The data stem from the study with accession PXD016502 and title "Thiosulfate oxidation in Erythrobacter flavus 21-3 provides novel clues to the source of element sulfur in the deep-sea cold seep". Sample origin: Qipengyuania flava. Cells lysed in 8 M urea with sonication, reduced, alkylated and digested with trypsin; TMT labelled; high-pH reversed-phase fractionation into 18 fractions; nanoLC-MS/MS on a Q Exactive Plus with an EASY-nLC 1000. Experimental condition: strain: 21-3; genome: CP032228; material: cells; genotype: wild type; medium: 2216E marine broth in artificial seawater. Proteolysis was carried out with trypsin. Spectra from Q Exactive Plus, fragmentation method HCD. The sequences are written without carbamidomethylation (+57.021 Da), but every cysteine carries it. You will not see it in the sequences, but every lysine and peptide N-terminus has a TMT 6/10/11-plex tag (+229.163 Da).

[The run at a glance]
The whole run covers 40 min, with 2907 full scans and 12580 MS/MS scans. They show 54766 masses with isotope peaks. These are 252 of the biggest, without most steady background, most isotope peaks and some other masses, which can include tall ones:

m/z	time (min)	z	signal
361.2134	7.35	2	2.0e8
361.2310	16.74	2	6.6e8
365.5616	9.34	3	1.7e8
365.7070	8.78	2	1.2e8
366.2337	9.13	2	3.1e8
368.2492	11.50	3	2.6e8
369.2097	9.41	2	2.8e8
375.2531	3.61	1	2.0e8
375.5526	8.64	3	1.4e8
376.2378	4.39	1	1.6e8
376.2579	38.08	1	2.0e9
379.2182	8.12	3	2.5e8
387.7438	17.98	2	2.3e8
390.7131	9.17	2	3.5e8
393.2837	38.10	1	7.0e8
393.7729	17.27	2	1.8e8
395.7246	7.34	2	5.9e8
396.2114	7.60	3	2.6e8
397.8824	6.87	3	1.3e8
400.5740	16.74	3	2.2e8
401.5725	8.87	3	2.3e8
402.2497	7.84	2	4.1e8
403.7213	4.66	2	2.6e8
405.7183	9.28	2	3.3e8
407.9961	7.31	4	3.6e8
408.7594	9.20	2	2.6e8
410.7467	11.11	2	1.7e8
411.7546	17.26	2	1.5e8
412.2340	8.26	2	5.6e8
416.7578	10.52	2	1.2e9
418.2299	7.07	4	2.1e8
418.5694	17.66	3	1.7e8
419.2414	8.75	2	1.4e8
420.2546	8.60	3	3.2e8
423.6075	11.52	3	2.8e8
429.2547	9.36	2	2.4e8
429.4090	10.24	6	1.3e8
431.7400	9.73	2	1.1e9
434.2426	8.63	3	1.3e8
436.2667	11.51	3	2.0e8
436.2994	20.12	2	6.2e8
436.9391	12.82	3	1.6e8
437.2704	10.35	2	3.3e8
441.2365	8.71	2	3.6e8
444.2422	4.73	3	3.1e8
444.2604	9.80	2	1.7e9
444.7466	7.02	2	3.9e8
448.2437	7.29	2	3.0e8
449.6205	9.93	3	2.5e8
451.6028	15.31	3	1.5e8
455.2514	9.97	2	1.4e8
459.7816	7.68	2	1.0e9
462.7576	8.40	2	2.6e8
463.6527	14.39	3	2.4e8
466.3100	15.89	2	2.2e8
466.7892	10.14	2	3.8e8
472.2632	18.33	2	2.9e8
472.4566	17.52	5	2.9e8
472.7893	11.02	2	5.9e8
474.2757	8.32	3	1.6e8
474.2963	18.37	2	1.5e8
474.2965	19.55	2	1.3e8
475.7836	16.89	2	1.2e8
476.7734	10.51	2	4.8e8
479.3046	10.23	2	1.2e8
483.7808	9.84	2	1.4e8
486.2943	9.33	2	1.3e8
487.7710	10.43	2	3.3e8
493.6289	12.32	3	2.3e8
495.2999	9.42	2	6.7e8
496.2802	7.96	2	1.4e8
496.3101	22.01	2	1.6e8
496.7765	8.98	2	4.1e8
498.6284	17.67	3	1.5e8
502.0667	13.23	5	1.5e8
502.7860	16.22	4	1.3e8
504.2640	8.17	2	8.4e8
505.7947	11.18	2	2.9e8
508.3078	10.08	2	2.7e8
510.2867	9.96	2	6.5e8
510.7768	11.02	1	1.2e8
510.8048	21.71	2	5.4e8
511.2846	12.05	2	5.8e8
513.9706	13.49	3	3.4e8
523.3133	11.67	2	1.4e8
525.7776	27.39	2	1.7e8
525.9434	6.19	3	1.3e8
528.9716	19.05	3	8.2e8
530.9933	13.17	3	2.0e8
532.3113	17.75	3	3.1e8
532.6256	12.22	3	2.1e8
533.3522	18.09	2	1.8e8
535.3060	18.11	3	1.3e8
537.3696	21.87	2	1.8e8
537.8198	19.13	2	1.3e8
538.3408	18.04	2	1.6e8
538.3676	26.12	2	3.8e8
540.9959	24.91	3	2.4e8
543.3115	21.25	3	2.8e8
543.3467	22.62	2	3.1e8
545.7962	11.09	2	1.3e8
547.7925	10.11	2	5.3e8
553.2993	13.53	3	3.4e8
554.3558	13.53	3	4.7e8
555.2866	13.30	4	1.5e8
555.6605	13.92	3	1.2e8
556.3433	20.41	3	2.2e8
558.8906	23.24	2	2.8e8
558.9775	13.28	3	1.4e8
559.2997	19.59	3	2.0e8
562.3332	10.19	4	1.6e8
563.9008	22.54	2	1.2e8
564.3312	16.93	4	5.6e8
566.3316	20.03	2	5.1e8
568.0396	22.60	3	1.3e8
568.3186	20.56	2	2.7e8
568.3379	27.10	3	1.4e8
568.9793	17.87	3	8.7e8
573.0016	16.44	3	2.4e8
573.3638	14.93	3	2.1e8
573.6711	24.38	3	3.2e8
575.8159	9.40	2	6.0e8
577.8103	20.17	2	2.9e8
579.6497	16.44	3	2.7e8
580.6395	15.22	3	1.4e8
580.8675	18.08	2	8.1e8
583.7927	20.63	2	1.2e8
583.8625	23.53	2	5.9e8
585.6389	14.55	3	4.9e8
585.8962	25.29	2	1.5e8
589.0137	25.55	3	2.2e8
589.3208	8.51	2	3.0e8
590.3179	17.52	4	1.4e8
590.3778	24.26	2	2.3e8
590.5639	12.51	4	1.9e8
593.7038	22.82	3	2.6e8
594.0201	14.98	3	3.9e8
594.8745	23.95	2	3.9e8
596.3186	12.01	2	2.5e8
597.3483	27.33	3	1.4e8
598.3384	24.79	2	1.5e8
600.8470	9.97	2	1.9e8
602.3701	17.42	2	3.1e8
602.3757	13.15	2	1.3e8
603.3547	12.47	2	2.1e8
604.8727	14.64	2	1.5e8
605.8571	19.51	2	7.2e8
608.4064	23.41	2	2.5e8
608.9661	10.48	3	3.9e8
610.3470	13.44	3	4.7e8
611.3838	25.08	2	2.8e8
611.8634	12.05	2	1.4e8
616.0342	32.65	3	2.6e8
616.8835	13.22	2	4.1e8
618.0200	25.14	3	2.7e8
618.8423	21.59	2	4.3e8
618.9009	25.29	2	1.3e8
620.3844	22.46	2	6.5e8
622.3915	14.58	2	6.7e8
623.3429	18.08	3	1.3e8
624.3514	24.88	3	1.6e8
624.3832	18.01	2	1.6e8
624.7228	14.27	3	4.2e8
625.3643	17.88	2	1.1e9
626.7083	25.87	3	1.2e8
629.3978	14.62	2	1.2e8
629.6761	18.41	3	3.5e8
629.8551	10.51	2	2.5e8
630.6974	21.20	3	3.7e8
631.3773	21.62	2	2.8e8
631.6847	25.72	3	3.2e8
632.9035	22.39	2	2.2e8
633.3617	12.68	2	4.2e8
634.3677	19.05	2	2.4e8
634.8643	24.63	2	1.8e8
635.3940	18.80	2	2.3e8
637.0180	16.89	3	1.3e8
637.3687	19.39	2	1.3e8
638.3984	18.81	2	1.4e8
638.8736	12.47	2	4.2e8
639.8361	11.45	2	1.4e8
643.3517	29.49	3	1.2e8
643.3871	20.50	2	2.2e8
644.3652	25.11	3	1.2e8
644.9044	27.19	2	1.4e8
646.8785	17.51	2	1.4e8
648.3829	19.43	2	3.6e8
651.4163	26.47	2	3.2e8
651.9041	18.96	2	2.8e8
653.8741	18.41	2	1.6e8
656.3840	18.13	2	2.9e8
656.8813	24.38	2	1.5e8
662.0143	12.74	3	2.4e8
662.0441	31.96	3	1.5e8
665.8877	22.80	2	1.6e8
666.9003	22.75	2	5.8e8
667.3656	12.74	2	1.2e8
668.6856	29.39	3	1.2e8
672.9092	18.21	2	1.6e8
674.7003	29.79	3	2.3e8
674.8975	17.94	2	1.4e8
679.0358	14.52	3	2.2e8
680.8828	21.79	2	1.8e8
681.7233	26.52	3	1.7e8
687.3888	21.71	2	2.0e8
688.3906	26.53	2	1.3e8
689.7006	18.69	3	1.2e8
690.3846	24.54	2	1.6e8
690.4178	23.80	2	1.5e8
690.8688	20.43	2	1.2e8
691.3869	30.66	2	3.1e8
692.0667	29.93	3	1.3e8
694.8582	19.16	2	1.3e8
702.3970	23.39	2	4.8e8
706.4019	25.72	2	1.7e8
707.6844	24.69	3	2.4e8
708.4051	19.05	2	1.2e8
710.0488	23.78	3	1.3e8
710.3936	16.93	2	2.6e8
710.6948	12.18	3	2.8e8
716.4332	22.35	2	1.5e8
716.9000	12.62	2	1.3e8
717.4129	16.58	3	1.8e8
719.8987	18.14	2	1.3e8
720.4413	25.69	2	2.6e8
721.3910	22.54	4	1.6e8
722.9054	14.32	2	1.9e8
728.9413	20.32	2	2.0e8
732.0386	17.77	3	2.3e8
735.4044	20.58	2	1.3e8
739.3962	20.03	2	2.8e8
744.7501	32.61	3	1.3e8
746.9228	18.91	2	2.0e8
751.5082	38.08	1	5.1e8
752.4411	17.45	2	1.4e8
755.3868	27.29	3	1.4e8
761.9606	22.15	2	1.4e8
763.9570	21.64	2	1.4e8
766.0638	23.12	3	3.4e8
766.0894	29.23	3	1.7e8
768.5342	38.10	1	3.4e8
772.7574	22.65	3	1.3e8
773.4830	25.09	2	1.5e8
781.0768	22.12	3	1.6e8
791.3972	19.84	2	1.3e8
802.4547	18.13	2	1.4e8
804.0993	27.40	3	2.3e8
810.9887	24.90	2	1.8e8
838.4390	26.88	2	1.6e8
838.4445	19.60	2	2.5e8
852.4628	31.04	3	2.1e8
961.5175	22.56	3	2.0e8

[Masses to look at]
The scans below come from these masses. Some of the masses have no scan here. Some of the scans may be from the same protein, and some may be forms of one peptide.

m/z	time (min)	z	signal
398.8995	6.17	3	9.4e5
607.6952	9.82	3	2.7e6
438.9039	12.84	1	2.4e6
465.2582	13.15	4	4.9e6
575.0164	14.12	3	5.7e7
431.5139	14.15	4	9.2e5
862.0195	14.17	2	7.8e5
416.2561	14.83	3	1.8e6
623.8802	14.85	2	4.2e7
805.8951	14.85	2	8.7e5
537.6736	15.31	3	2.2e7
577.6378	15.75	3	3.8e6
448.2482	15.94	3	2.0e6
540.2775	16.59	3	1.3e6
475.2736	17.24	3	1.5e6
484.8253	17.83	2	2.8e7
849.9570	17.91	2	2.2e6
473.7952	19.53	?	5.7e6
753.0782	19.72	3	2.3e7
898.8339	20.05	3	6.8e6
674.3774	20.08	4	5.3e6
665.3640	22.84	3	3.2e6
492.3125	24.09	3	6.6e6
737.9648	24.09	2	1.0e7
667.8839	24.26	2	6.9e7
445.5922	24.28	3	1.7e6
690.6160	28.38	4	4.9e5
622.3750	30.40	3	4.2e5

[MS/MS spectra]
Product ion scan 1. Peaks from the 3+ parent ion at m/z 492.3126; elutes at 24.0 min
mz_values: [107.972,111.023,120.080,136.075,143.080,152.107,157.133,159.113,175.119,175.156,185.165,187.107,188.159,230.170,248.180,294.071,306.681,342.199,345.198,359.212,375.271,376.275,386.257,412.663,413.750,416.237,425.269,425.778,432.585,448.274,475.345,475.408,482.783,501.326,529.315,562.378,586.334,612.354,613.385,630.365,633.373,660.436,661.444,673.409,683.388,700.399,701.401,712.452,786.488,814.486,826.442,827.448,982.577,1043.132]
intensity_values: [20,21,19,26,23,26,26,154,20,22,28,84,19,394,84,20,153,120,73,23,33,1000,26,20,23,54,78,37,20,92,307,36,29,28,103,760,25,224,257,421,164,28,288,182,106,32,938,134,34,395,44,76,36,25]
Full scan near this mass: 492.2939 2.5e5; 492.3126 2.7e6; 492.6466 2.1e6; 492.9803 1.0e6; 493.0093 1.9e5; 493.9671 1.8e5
Matched peaks: 376.275 y1; 475.345 y2; 562.378 y3; 661.444 y4; 359.212 b1; 416.237 b2; 529.315 b3; 630.365 b4; 701.401 b5; 814.486 b6; 612.354 b4-18; 683.388 b5-18; 982.577 b8-18; 501.326 a3; 673.409 a5; 786.488 a6; 159.113 int VS-28; 187.107 int VS; 230.170 whole tag
Best hit: EGLTAIVSVK (confidence 99%)
From: DNA gyrase subunit B (gyrB, A0A5P6N9I1, Qipengyuania flava)

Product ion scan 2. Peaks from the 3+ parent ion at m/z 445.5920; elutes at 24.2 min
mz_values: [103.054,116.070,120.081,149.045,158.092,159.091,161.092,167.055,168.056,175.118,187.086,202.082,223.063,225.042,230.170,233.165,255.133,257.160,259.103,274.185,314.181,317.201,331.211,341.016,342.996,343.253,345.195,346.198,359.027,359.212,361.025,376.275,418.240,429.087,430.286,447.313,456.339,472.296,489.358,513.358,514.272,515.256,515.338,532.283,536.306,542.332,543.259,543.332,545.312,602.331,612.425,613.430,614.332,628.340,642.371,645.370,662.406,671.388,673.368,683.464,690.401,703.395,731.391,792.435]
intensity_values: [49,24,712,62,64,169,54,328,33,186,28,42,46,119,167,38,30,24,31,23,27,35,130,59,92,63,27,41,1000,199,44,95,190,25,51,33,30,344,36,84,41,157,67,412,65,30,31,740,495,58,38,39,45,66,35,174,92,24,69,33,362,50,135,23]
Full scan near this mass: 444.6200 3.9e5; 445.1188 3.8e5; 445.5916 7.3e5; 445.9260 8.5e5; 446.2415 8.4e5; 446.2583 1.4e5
Matched peaks: 175.118 y1; 274.185 y2; 331.211 y3; 418.240 y4; 532.283 y5; 645.370 y6; 792.435 y7; 359.212 b1; 472.296 b2; 543.332 b3; 690.401 b4; 158.092 y1-17; 257.160 y2-17; 314.181 y3-17; 514.272 y5-18; 515.256 y5-17; 628.340 y6-17; 515.338 a3; 662.406 a4; 202.082 int NS; 259.103 int NSG; 120.081 immonium F; 230.170 whole tag
Best hit: ELAFLNSGVR (confidence 99%)
From: DNA gyrase subunit B (gyrB, A0A5P6N9I1, Qipengyuania flava)

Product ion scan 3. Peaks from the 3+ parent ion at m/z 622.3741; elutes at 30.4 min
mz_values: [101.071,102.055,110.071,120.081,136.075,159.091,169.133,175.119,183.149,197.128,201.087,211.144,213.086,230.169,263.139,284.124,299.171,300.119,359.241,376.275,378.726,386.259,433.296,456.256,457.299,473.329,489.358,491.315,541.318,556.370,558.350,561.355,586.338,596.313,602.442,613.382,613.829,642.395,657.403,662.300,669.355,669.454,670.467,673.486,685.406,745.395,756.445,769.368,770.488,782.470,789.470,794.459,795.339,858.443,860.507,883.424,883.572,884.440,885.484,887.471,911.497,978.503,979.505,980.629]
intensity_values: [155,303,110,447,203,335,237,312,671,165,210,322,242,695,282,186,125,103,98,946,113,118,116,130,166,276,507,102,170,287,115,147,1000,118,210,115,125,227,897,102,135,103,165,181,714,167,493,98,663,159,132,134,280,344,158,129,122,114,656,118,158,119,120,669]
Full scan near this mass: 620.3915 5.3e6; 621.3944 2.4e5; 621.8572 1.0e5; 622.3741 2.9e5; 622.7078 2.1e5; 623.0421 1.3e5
Matched peaks: 175.119 y1; 359.241 y3; 657.403 y6; 770.488 y7; 883.572 y8; 980.629 y9; 386.259 b2; 457.299 b3; 586.338 b4; 685.406 b5; 756.445 b6; 885.484 b7; 299.171 int LGQ; 101.071 immonium Q; 102.055 immonium E; 230.169 whole tag
Best hit: GVAEVAEPILGQIIAR (confidence 99%)
From: Uncharacterized protein (D0Y83_03620, A0A5P6N949, Qipengyuania flava)

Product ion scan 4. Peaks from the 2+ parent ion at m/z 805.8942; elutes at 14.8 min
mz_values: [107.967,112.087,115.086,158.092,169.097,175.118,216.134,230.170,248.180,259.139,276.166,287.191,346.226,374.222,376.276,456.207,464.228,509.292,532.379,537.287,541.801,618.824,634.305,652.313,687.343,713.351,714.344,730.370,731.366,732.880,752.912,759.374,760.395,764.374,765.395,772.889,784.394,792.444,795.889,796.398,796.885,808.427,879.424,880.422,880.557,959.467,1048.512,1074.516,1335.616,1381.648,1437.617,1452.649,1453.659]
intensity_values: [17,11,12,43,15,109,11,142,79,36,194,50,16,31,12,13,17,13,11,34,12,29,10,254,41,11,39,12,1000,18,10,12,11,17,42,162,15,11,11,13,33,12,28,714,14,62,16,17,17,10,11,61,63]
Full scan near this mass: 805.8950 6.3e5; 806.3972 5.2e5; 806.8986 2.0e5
Matched peaks: 175.118 y1; 276.166 y2; 731.366 y7; 959.467 y9; 287.191 b1; 374.222 b2; 537.287 b3; 652.313 b4; 765.395 b5; 880.422 b6; 1048.512 b8; 1335.616 b11; 158.092 y1-17; 259.139 y2-17; 713.351 y7-18; 714.344 y7-17; 346.226 a2; 509.292 a3; 796.885 precursor-18^2+; 169.097 int PA; 456.207 int PATGE; 112.087 immonium R-17; 230.170 whole tag
Best hit: GSYDIDPATGETR (confidence 99%)
From: Lipoprotein (D0Y83_13780, A0A5P6NDV1, Qipengyuania flava)

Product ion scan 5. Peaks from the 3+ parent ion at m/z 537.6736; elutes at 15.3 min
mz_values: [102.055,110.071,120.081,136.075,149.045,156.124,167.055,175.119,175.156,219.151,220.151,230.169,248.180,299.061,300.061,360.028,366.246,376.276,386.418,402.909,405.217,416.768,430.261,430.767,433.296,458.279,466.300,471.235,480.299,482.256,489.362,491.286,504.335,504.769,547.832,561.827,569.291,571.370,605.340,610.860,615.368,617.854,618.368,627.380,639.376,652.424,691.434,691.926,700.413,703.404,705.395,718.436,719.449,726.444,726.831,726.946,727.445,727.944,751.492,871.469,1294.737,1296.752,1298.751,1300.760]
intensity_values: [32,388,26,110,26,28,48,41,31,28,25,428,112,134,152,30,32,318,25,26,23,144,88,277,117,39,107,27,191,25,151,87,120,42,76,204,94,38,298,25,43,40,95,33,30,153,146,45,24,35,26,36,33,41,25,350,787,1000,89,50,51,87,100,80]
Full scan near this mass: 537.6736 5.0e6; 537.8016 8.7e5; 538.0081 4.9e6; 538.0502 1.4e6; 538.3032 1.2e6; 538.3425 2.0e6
Matched peaks: 376.276 y1; 489.362 y2; 652.424 y3; 751.492 y4; 366.246 b3^2+; 430.767 b4^2+; 480.299 b5^2+; 561.827 b6^2+; 618.368 b7^2+; 102.055 immonium E; 136.075 immonium Y; 230.169 whole tag
Best hit: GKSEVYLK (confidence 75%)
From: DNA gyrase subunit B (gyrB, A0A5P6N9I1, Qipengyuania flava), if the peptide is right
Probably mixed in: VELENGHEVLGHTAGK, charge 4, m/z 537.80; its peaks: 433.296 y2; 458.279 b2; 504.335 y3; 571.370 b3; 700.413 b4; 871.469 b6

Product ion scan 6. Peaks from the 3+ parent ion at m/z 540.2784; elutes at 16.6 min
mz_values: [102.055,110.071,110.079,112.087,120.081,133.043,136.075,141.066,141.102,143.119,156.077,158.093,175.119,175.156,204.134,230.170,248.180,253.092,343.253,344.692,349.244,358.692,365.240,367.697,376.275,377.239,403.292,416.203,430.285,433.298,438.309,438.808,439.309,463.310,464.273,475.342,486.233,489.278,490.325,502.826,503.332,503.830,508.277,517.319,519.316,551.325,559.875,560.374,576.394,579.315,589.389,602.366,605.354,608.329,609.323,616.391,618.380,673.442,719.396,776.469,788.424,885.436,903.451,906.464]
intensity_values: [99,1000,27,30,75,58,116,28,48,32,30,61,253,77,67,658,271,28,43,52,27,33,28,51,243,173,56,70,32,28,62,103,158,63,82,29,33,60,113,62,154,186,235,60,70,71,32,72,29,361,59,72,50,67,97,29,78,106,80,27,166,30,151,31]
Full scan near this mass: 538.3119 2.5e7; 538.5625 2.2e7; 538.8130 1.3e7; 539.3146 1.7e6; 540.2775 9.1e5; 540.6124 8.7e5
Matched peaks: 175.119 y1; 489.278 y4; 602.366 y5; 788.424 y7; 903.451 y8; 377.239 b1; 508.277 b2; 579.315 b3; 358.692 b4^2+; 416.203 b5^2+; 158.093 y1-17; 885.436 y8-18; 349.244 a1; 551.325 a3; 253.092 int HN(deam); 102.055 immonium E; 110.071 immonium H; 112.087 immonium R-17; 120.081 immonium F; 230.170 whole tag
Best hit: FMAHN(deam)GEINTVR (confidence 99%)
From: Glutamate synthase [NADPH] large chain (gltB, A0A3T1CFB1, Qipengyuania flava)

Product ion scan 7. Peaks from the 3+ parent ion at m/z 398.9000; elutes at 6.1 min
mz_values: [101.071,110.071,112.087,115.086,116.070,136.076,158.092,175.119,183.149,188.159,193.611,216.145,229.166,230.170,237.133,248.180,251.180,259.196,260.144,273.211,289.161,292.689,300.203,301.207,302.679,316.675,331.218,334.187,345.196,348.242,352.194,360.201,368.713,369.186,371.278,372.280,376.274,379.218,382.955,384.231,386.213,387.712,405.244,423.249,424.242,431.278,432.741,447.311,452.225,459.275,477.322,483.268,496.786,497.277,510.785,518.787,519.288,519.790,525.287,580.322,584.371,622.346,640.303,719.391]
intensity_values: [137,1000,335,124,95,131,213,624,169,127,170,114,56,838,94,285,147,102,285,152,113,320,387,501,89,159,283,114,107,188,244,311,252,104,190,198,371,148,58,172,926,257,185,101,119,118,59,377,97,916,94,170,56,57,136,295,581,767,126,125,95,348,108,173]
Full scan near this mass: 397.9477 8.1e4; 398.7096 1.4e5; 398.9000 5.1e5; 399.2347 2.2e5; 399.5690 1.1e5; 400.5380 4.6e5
Matched peaks: 175.119 y1; 289.161 y3; 386.213 y4; 193.611 y4^2+; 368.713 y7^2+; 432.741 y8^2+; 331.218 b1; 459.275 b2; 405.244 b5^2+; 158.092 y1-17; 369.186 y4-17; 525.287 y5-17; 622.346 y6-17; 719.391 y7-17; 360.201 y7-17^2+; 431.278 a2; 101.071 immonium Q; 112.087 immonium R-17; 230.170 whole tag
Best hit: TQPPRPGGR (confidence 95%)
From: Methionyl-tRNA formyltransferase (fmt, A0A5P6ND39, Qipengyuania flava)

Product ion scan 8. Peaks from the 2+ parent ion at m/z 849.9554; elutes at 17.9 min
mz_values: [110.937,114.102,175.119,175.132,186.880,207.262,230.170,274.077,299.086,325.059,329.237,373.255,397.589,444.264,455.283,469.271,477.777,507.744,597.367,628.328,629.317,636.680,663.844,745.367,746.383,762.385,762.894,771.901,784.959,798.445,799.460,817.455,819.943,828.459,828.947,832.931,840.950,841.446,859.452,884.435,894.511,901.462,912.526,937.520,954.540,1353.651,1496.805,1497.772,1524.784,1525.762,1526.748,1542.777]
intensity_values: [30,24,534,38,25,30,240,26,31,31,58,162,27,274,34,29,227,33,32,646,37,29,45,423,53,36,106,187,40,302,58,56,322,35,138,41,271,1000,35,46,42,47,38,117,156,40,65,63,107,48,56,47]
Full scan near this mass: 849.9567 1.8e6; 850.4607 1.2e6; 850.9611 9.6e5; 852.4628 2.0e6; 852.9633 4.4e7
Matched peaks: 175.119 y1; 373.255 y3; 798.445 y7; 954.540 y8; 477.777 y8^2+; 628.328 y10^2+; 329.237 b1; 444.264 b2; 745.367 b4; 901.462 b5; 663.844 b9^2+; 1524.784 b11; 762.894 b11^2+; 937.520 y8-17; 1353.651 y11-17; 884.435 b5-17; 1496.805 a11; 840.950 precursor-18^2+; 841.446 precursor-17^2+; 230.170 whole tag
Best hit: VDWDRPAQEVVR (confidence 65%)
From: Methionyl-tRNA formyltransferase (fmt, A0A5P6ND39, Qipengyuania flava), if the peptide is right

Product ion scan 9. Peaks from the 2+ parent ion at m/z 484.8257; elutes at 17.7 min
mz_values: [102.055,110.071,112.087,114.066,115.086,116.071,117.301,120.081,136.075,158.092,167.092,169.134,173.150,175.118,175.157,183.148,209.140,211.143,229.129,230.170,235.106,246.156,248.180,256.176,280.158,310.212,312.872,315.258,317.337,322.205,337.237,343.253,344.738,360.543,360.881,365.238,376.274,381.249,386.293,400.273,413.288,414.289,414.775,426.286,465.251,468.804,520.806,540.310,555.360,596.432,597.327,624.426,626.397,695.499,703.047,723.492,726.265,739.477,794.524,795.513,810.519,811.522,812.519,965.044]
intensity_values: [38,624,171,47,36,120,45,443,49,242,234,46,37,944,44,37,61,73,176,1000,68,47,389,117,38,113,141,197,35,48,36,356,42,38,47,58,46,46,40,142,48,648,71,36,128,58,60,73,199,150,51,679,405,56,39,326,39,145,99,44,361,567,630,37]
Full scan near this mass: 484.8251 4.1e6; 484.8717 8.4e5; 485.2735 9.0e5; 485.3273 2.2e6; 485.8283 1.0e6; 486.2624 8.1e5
Matched peaks: 175.118 y1; 246.156 y2; 555.360 y5; 626.397 y6; 343.253 b1; 414.289 b2; 624.426 b4; 723.492 b5; 794.524 b6; 158.092 y1-17; 229.129 y2-17; 315.258 a1; 386.293 a2; 596.432 a4; 695.499 a5; 310.212 int PLV; 381.249 int APLV; 112.087 immonium R-17; 230.170 whole tag
Best hit: IAPLVAR (confidence 95%)
From: Glycerol-3-phosphate dehydrogenase [NAD(P)+] (gpsA, A0A5P6NDX7, Qipengyuania flava)

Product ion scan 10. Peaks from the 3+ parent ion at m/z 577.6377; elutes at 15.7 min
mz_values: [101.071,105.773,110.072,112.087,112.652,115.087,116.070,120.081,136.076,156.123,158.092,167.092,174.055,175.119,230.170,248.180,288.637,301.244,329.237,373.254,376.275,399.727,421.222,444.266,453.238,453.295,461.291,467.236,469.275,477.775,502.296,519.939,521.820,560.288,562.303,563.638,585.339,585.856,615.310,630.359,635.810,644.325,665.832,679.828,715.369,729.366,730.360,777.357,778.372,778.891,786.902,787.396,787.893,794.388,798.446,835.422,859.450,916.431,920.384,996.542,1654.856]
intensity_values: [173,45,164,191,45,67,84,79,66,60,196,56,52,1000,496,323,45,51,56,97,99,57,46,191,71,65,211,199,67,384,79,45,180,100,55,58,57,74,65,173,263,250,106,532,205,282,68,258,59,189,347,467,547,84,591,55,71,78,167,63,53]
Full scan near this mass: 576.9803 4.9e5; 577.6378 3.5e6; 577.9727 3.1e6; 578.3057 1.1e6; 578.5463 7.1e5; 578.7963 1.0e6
Matched peaks: 175.119 y1; 373.254 y3; 502.296 y4; 630.359 y5; 798.446 y7; 399.727 y7^2+; 477.775 y8^2+; 644.325 y10^2+; 329.237 b1; 444.266 b2; 777.357 b4; 467.236 b5^2+; 615.310 b8^2+; 679.828 b9^2+; 729.366 b10^2+; 778.891 b11^2+; 158.092 y1-17; 635.810 y10-17^2+; 916.431 b5-17; 301.244 a1; 101.071 immonium Q; 112.087 immonium R-17; 230.170 whole tag
Best hit: VDW(diox)DRPAQEVVR (confidence 90%)
From: Methionyl-tRNA formyltransferase (fmt, A0A5P6ND39, Qipengyuania flava)

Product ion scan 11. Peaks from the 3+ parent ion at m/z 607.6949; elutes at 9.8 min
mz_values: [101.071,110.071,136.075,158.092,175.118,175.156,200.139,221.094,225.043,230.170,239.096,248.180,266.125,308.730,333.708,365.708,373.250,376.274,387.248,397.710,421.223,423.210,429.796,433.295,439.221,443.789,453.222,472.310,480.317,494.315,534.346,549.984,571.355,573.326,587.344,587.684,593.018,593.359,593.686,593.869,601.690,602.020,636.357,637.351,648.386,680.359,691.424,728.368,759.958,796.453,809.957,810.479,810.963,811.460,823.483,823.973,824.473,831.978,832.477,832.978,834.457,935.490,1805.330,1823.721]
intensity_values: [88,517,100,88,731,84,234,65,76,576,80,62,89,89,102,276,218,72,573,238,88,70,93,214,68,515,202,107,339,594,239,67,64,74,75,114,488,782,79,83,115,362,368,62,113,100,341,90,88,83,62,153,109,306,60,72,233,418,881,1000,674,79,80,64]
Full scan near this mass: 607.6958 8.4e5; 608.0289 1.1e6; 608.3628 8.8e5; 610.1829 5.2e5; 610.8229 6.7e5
Matched peaks: 175.118 y1; 636.357 y5; 834.457 y7; 935.490 y8; 387.248 b3^2+; 443.789 b4^2+; 494.315 b5^2+; 593.359 b7^2+; 691.424 b9^2+; 759.958 b10^2+; 823.973 b11^2+; 158.092 y1-17; 423.210 y3-17; 601.690 precursor-18^3+; 602.020 precursor-17^3+; 266.125 int HQ; 101.071 immonium Q; 110.071 immonium H; 230.170 whole tag
Best hit: GKELTPTPVHQR (confidence 99%)
From: Methionyl-tRNA formyltransferase (fmt, A0A5P6ND39, Qipengyuania flava)

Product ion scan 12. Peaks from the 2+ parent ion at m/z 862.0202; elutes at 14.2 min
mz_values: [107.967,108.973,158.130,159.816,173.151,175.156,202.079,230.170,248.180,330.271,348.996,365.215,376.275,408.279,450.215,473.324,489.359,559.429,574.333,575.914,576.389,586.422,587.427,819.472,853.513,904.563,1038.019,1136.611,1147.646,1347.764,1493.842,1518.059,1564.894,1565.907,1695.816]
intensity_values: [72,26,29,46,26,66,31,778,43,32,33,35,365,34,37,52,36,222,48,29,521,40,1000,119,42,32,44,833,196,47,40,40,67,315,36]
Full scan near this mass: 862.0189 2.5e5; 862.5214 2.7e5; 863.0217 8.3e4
Matched peaks: 376.275 y1; 489.359 y2; 576.389 y3; 819.472 y6; 1136.611 y9; 587.427 b1; 904.563 b4; 1147.646 b7; 574.333 b7^2+; 1347.764 b9; 559.429 a1; 853.513 precursor-17^2+; 230.170 whole tag
Best hit: KPGYGADSIK (confidence 99%)
From: DNA gyrase subunit B (gyrB, A0A5P6N9I1, Qipengyuania flava)

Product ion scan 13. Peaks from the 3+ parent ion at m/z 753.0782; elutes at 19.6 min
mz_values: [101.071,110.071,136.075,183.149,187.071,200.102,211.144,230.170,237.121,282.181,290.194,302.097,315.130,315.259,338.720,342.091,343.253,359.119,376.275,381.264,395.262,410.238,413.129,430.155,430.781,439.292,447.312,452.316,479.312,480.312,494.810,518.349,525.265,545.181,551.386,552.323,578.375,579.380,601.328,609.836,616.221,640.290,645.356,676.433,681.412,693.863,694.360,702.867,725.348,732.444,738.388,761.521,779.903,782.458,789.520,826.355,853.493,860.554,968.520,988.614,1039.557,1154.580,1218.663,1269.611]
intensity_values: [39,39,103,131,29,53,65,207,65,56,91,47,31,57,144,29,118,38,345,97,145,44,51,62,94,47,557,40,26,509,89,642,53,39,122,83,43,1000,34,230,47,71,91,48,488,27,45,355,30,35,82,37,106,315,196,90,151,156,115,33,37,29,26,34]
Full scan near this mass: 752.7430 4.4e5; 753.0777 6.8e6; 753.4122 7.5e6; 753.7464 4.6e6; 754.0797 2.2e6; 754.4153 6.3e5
Matched peaks: 376.275 y1; 447.312 y2; 518.349 y3; 681.412 y4; 782.458 y5; 853.493 y6; 968.520 y7; 1039.557 y8; 1154.580 y9; 1269.611 y10; 343.253 b1; 480.312 b2; 579.380 b3; 290.194 b3^2+; 676.433 b4; 338.720 b4^2+; 789.520 b5; 395.262 b5^2+; 860.554 b6; 430.781 b6^2+; 988.614 b7; 494.810 b7^2+; 552.323 b8^2+; 1218.663 b9; 609.836 b9^2+; 645.356 b10^2+; 702.867 b11^2+; 738.388 b12^2+; 601.328 b9-17^2+; 693.863 b11-18^2+; 694.360 b11-17^2+; 779.903 b13-18^2+; 315.259 a1; 452.316 a2; 551.386 a3; 761.521 a5; 183.149 int PI-28; 187.071 int DA; 200.102 int AQ; 211.144 int PI; 282.181 int PIA; 302.097 int DDA; 315.130 int AQD; 359.119 int QDD; 410.238 int PIAQ; 430.155 int AQDD; 525.265 int PIAQD; 640.290 int PIAQDD; 101.071 immonium Q; 110.071 immonium H; 136.075 immonium Y; 230.170 whole tag
Best hit: IHVPIAQDDADATYAAK (confidence 99%)
From: Methionyl-tRNA formyltransferase (fmt, A0A5P6ND39, Qipengyuania flava)

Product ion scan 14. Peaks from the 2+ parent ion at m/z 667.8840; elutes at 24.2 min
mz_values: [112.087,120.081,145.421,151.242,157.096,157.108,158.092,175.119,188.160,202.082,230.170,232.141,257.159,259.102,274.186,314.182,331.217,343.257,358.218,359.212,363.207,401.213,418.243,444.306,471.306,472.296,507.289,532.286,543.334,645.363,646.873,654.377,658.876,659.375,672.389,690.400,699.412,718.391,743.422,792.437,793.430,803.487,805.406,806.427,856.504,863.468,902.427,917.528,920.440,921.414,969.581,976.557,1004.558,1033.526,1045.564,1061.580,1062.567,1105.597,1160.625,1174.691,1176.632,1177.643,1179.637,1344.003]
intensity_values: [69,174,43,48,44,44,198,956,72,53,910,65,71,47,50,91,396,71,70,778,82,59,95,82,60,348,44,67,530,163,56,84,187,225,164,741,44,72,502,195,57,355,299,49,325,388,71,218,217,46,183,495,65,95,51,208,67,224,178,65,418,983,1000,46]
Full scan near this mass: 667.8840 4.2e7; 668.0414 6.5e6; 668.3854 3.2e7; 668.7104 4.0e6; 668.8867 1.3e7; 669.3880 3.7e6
The same neutral mass as scan 2, in a different charge state and at about the same time. Shared peaks include that scan's b3, b4, y1, y2, y4, y5, y6 and y7.
Matched peaks: 175.119 y1; 274.186 y2; 418.243 y4; 532.286 y5; 645.363 y6; 792.437 y7; 863.468 y8; 976.557 y9; 359.212 b1; 472.296 b2; 543.334 b3; 690.400 b4; 803.487 b5; 917.528 b6; 1004.558 b7; 1061.580 b8; 157.108 y1-18; 158.092 y1-17; 257.159 y2-17; 314.182 y3-17; 401.213 y4-17; 672.389 b4-18; 331.217 a1; 444.306 a2; 658.876 precursor-18^2+; 659.375 precursor-17^2+; 157.096 int GV; 202.082 int NS; 259.102 int NSG; 112.087 immonium R-17; 120.081 immonium F; 230.170 whole tag
Best hit: ELAFLNSGVR (confidence 99%)
From: DNA gyrase subunit B (gyrB, A0A5P6N9I1, Qipengyuania flava)
Probably mixed in: QLGGSALILDSGTSQLGR, charge 3, m/z 668.04; its peaks: 232.141 y2; 743.422 b6; 856.504 b7; 920.440 y9; 1033.526 y10

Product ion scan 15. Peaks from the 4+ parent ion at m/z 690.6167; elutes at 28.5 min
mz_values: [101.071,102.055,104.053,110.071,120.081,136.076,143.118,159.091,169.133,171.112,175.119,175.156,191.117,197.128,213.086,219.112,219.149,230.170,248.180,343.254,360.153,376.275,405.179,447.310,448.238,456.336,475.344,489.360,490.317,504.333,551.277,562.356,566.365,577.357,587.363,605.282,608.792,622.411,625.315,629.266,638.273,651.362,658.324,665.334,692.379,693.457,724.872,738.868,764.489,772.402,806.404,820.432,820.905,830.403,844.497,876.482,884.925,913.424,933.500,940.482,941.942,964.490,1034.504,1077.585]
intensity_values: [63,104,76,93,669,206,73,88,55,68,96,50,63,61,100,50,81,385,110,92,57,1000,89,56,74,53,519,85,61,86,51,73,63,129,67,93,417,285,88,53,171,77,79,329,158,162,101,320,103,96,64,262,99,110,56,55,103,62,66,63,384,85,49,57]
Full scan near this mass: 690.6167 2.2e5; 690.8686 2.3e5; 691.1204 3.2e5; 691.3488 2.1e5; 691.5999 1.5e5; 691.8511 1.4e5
Matched peaks: 376.275 y1; 475.344 y2; 622.411 y3; 764.489 y5; 625.315 b3; 964.490 b6; 551.277 b7^2+; 608.792 b8^2+; 665.334 b9^2+; 738.868 b10^2+; 884.925 b12^2+; 913.424 b13^2+; 941.942 b14^2+; 143.118 int GI-28; 171.112 int GI; 191.117 int AF-28; 219.112 int AF; 102.055 immonium E; 110.071 immonium H; 120.081 immonium F; 136.076 immonium Y; 230.170 whole tag
Best hit: HEEPLEHDLFYEGGIAAFVK (confidence 99%)
From: DNA gyrase subunit B (gyrB, A0A5P6N9I1, Qipengyuania flava)

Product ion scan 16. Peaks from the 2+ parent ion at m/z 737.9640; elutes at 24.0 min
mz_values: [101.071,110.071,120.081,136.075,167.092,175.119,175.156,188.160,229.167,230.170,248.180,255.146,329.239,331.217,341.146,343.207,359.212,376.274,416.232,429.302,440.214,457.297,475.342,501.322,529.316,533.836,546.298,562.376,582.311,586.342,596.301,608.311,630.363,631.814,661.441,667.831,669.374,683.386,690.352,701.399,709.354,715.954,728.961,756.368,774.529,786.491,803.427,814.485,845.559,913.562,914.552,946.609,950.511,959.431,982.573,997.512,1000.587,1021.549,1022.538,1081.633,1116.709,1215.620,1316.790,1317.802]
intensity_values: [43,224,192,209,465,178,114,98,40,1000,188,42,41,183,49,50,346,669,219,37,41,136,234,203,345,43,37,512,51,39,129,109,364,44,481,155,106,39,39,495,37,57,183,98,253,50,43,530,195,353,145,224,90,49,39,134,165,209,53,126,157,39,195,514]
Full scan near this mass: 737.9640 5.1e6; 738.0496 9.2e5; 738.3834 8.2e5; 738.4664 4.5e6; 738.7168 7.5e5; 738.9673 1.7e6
The same neutral mass as scan 1, in a different charge state and at about the same time. The peaks in common include scan 1's b3, b4, b5, b6, y1, y2, y3 and y4.
Matched peaks: 376.274 y1; 475.342 y2; 562.376 y3; 661.441 y4; 774.529 y5; 845.559 y6; 946.609 y7; 1116.709 y9; 359.212 b1; 416.232 b2; 529.316 b3; 630.363 b4; 701.399 b5; 814.485 b6; 913.562 b7; 1000.587 b8; 683.386 b5-18; 982.573 b8-18; 1081.633 b9-18; 331.217 a1; 501.322 a3; 786.491 a6; 728.961 precursor-18^2+; 230.170 whole tag
Best hit: EGLTAIVSVK (confidence 99%)
From: DNA gyrase subunit B (gyrB, A0A5P6N9I1, Qipengyuania flava)

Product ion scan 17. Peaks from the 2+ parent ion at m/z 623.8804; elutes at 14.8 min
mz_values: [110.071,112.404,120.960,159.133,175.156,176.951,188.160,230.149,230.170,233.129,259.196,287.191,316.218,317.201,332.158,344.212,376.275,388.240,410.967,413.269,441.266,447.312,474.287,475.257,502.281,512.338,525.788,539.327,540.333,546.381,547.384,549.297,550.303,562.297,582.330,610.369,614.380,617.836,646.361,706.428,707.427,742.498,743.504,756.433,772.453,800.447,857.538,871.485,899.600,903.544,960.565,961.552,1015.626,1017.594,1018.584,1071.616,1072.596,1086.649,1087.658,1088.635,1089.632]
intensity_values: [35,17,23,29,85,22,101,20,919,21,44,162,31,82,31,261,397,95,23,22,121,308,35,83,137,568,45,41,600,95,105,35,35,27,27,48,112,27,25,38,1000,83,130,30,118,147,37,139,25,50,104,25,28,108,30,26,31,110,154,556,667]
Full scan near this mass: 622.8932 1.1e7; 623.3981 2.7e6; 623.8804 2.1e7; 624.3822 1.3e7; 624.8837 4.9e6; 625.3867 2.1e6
Matched peaks: 376.275 y1; 447.312 y2; 610.369 y3; 707.427 y4; 903.544 y6; 960.565 y7; 287.191 b1; 344.212 b2; 441.266 b3; 540.333 b4; 800.447 b6; 871.485 b7; 259.196 a1; 316.218 a2; 413.269 a3; 512.338 a4; 772.453 a6; 332.158 int PYA; 230.170 whole tag
Best hit: GGPVPYAK (confidence 99%)
From: DUF541 domain-containing protein (D0Y83_08415, A0A5P6NB90, Qipengyuania flava)

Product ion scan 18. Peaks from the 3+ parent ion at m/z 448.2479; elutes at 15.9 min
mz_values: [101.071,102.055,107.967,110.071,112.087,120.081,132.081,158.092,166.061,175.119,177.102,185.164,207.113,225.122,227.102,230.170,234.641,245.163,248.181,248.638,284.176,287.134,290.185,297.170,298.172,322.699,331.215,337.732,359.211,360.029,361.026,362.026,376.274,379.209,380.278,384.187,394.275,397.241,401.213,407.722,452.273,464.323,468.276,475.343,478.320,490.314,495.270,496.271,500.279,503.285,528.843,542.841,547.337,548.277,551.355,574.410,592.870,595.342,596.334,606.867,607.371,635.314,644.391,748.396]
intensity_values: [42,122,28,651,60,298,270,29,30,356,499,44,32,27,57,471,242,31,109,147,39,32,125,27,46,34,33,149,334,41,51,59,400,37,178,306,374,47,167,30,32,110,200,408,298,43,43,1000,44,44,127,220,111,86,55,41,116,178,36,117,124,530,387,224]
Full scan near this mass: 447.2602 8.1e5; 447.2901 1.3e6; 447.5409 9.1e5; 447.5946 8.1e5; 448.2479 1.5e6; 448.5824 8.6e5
Matched peaks: 175.119 y1; 401.213 y3; 548.277 y4; 635.314 y5; 748.396 y6; 359.211 b1; 496.271 b2; 248.638 b2^2+; 595.342 b3; 298.172 b3^2+; 158.092 y1-17; 287.134 y2-17; 384.187 y3-17; 331.215 a1; 468.276 a2; 227.102 int PE; 102.055 immonium E; 110.071 immonium H; 112.087 immonium R-17; 120.081 immonium F; 230.170 whole tag
Best hit: EHVISFPER (confidence 99%)
From: Peptidase S8/S53 domain-containing protein (D0Y83_03370, A0A5P6NB60, Qipengyuania flava)

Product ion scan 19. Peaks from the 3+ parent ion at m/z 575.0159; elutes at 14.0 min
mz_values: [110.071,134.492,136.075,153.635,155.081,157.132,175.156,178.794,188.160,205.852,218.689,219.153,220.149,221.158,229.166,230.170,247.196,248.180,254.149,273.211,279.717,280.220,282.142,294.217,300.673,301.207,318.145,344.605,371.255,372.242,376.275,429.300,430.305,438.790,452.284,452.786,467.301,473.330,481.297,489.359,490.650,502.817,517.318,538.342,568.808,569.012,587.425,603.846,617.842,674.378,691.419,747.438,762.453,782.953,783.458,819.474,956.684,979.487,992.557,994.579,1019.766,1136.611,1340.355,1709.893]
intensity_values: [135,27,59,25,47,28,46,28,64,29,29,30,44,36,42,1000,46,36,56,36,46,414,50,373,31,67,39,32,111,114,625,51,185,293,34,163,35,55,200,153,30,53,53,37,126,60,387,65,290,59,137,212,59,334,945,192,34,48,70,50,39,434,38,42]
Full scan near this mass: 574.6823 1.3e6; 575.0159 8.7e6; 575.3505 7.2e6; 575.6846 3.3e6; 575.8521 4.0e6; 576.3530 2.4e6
The same neutral mass as scan 12, at another charge and at about the same time. The peaks in common include that scan's b1, y1, y2, y6 and y9.
Matched peaks: 376.275 y1; 489.359 y2; 691.419 y4; 762.453 y5; 819.474 y6; 1136.611 y9; 568.808 y9^2+; 587.425 b1; 294.217 b1^2+; 371.255 b3^2+; 452.786 b4^2+; 481.297 b5^2+; 617.842 b8^2+; 674.378 b9^2+; 569.012 precursor-18^3+; 318.145 int PGY; 136.075 immonium Y; 230.170 whole tag
Best hit: KPGYGADSIK (confidence 99%)
From: DNA gyrase subunit B (gyrB, A0A5P6N9I1, Qipengyuania flava)

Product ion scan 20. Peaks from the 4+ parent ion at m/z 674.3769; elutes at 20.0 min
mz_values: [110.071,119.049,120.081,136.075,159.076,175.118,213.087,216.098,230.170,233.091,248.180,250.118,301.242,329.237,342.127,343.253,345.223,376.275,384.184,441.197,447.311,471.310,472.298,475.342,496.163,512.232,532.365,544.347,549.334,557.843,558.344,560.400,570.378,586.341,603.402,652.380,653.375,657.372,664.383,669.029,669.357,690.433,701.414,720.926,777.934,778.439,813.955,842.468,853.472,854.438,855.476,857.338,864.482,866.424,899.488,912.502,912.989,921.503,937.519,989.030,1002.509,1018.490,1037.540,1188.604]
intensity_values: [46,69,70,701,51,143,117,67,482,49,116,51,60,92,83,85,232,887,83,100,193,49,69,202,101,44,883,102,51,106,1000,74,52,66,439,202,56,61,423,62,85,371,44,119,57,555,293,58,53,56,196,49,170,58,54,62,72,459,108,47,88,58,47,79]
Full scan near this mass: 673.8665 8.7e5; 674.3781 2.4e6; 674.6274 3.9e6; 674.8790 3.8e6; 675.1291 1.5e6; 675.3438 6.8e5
Matched peaks: 376.275 y1; 475.342 y2; 532.365 y3; 603.402 y4; 690.433 y5; 343.253 b1; 472.298 b2; 586.341 b3; 657.372 b4; 558.344 b6^2+; 664.383 b8^2+; 720.926 b9^2+; 778.439 b10^2+; 813.955 b11^2+; 864.482 b12^2+; 921.503 b13^2+; 549.334 b6-18^2+; 855.476 b12-18^2+; 912.502 b13-18^2+; 912.989 b13-17^2+; 1037.540 b15-18^2+; 159.076 int SA; 213.087 int PD; 216.098 int TN; 441.197 int PDLD; 512.232 int PDLDA; 136.075 immonium Y; 230.170 whole tag
Best hit: LENATKPDLDATNYSAGVK (confidence 99%)
From: Attachment protein (atsE, A0A222ERK7, Qipengyuania flava)
Probably mixed in: VAAVMGEDGLR, charge 2, m/z 673.87; its peaks: 175.118 y1; 345.223 y3; 471.310 b3; 570.378 b4; 1002.509 b8; 1018.490 y10

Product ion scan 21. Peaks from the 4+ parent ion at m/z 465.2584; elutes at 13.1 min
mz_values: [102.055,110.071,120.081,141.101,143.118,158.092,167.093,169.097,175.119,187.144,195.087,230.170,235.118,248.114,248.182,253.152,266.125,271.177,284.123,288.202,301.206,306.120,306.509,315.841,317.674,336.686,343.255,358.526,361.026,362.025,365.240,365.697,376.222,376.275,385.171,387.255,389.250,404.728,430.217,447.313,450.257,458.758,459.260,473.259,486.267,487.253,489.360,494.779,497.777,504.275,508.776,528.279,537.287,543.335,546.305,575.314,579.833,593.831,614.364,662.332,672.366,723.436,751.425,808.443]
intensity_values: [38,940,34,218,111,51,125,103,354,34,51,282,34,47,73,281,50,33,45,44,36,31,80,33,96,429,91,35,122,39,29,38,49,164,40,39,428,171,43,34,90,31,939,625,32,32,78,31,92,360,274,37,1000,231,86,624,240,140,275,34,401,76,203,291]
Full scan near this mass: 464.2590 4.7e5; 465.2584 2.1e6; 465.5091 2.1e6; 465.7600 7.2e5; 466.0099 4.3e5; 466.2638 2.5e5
Matched peaks: 175.119 y1; 288.202 y2; 389.250 y3; 504.275 y4; 575.314 y5; 672.366 y6; 336.686 y6^2+; 343.255 b1; 543.335 b3; 614.364 b4; 751.425 b5; 376.222 b5^2+; 808.443 b6; 404.728 b6^2+; 473.259 b7^2+; 315.841 b7^3+; 508.776 b8^2+; 537.287 b9^2+; 358.526 b9^3+; 593.831 b10^2+; 158.092 y1-17; 271.177 y2-17; 486.267 y4-18; 487.253 y4-17; 528.279 b9-18^2+; 723.436 a5; 141.101 int PA-28; 167.093 int HG-28; 169.097 int PA; 195.087 int HG; 266.125 int AHG; 284.123 int PAD; 385.171 int PADT; 102.055 immonium E; 110.071 immonium H; 230.170 whole tag
Best hit: IAEAHGHAGLPADTIR (confidence 99%)
From: Glutamate synthase [NADPH] large chain (gltB, A0A3T1CFB1, Qipengyuania flava)

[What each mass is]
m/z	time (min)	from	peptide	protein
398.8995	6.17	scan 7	TQPPRPGGR	fmt
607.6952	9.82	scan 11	GKELTPTPVHQR	fmt
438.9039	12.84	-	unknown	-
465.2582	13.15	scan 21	IAEAHGHAGLPADTIR	gltB
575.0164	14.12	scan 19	KPGYGADSIK	gyrB
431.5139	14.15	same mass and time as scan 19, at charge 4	KPGYGADSIK	gyrB
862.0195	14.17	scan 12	KPGYGADSIK	gyrB
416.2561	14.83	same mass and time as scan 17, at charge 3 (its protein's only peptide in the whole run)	GGPVPYAK	DUF541 domain-containing protein (A0A5P6NB90) (rests on one peptide)
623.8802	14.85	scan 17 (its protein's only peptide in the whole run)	GGPVPYAK	DUF541 domain-containing protein (A0A5P6NB90) (rests on one peptide)
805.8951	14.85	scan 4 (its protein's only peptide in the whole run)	GSYDIDPATGETR	Lipoprotein (A0A5P6NDV1) (rests on one peptide)
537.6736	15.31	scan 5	GKSEVYLK (uncertain)	gyrB, if the peptide is right
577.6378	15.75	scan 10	VDW(diox)DRPAQEVVR	fmt
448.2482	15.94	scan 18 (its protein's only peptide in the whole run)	EHVISFPER	Peptidase S8/S53 domain-containing protein (A0A5P6NB60) (rests on one peptide)
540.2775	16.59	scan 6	FMAHN(deam)GEINTVR	gltB
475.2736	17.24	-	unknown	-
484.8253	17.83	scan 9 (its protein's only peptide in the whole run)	IAPLVAR	gpsA (rests on one peptide)
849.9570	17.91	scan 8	VDWDRPAQEVVR (uncertain)	fmt, if the peptide is right
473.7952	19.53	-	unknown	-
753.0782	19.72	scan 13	IHVPIAQDDADATYAAK	fmt
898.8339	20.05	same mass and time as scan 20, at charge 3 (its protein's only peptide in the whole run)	LENATKPDLDATNYSAGVK	atsE (rests on one peptide)
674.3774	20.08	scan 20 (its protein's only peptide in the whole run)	LENATKPDLDATNYSAGVK	atsE (rests on one peptide)
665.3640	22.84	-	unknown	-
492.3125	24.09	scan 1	EGLTAIVSVK	gyrB
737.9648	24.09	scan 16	EGLTAIVSVK	gyrB
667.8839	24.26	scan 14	ELAFLNSGVR	gyrB
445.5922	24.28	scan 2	ELAFLNSGVR	gyrB
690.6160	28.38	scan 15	HEEPLEHDLFYEGGIAAFVK	gyrB
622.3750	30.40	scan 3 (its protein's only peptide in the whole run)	GVAEVAEPILGQIIAR	Uncharacterized protein (A0A5P6N949) (rests on one peptide)

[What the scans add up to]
- Scans 1, 2, 12, 14, 15, 16 and 19: 4 peptides of DNA gyrase subunit B (gyrB, A0A5P6N9I1, Qipengyuania flava). These scans cover residues 18-27, 224-233, 241-260 and 350-359 of its 844 residues. Scan 5 may belong here too.
- Scans 6 and 21: 2 peptides of Glutamate synthase [NADPH] large chain (gltB, A0A3T1CFB1, Qipengyuania flava). These scans cover residues 255-266 and 1289-1304 of its 1550 residues.
- Scans 7, 10, 11 and 13: 4 peptides of Methionyl-tRNA formyltransferase (fmt, A0A5P6ND39, Qipengyuania flava). These scans cover residues 31-39, 41-52, 185-201 and 209-220 of its 302 residues. Scan 8 may belong here too.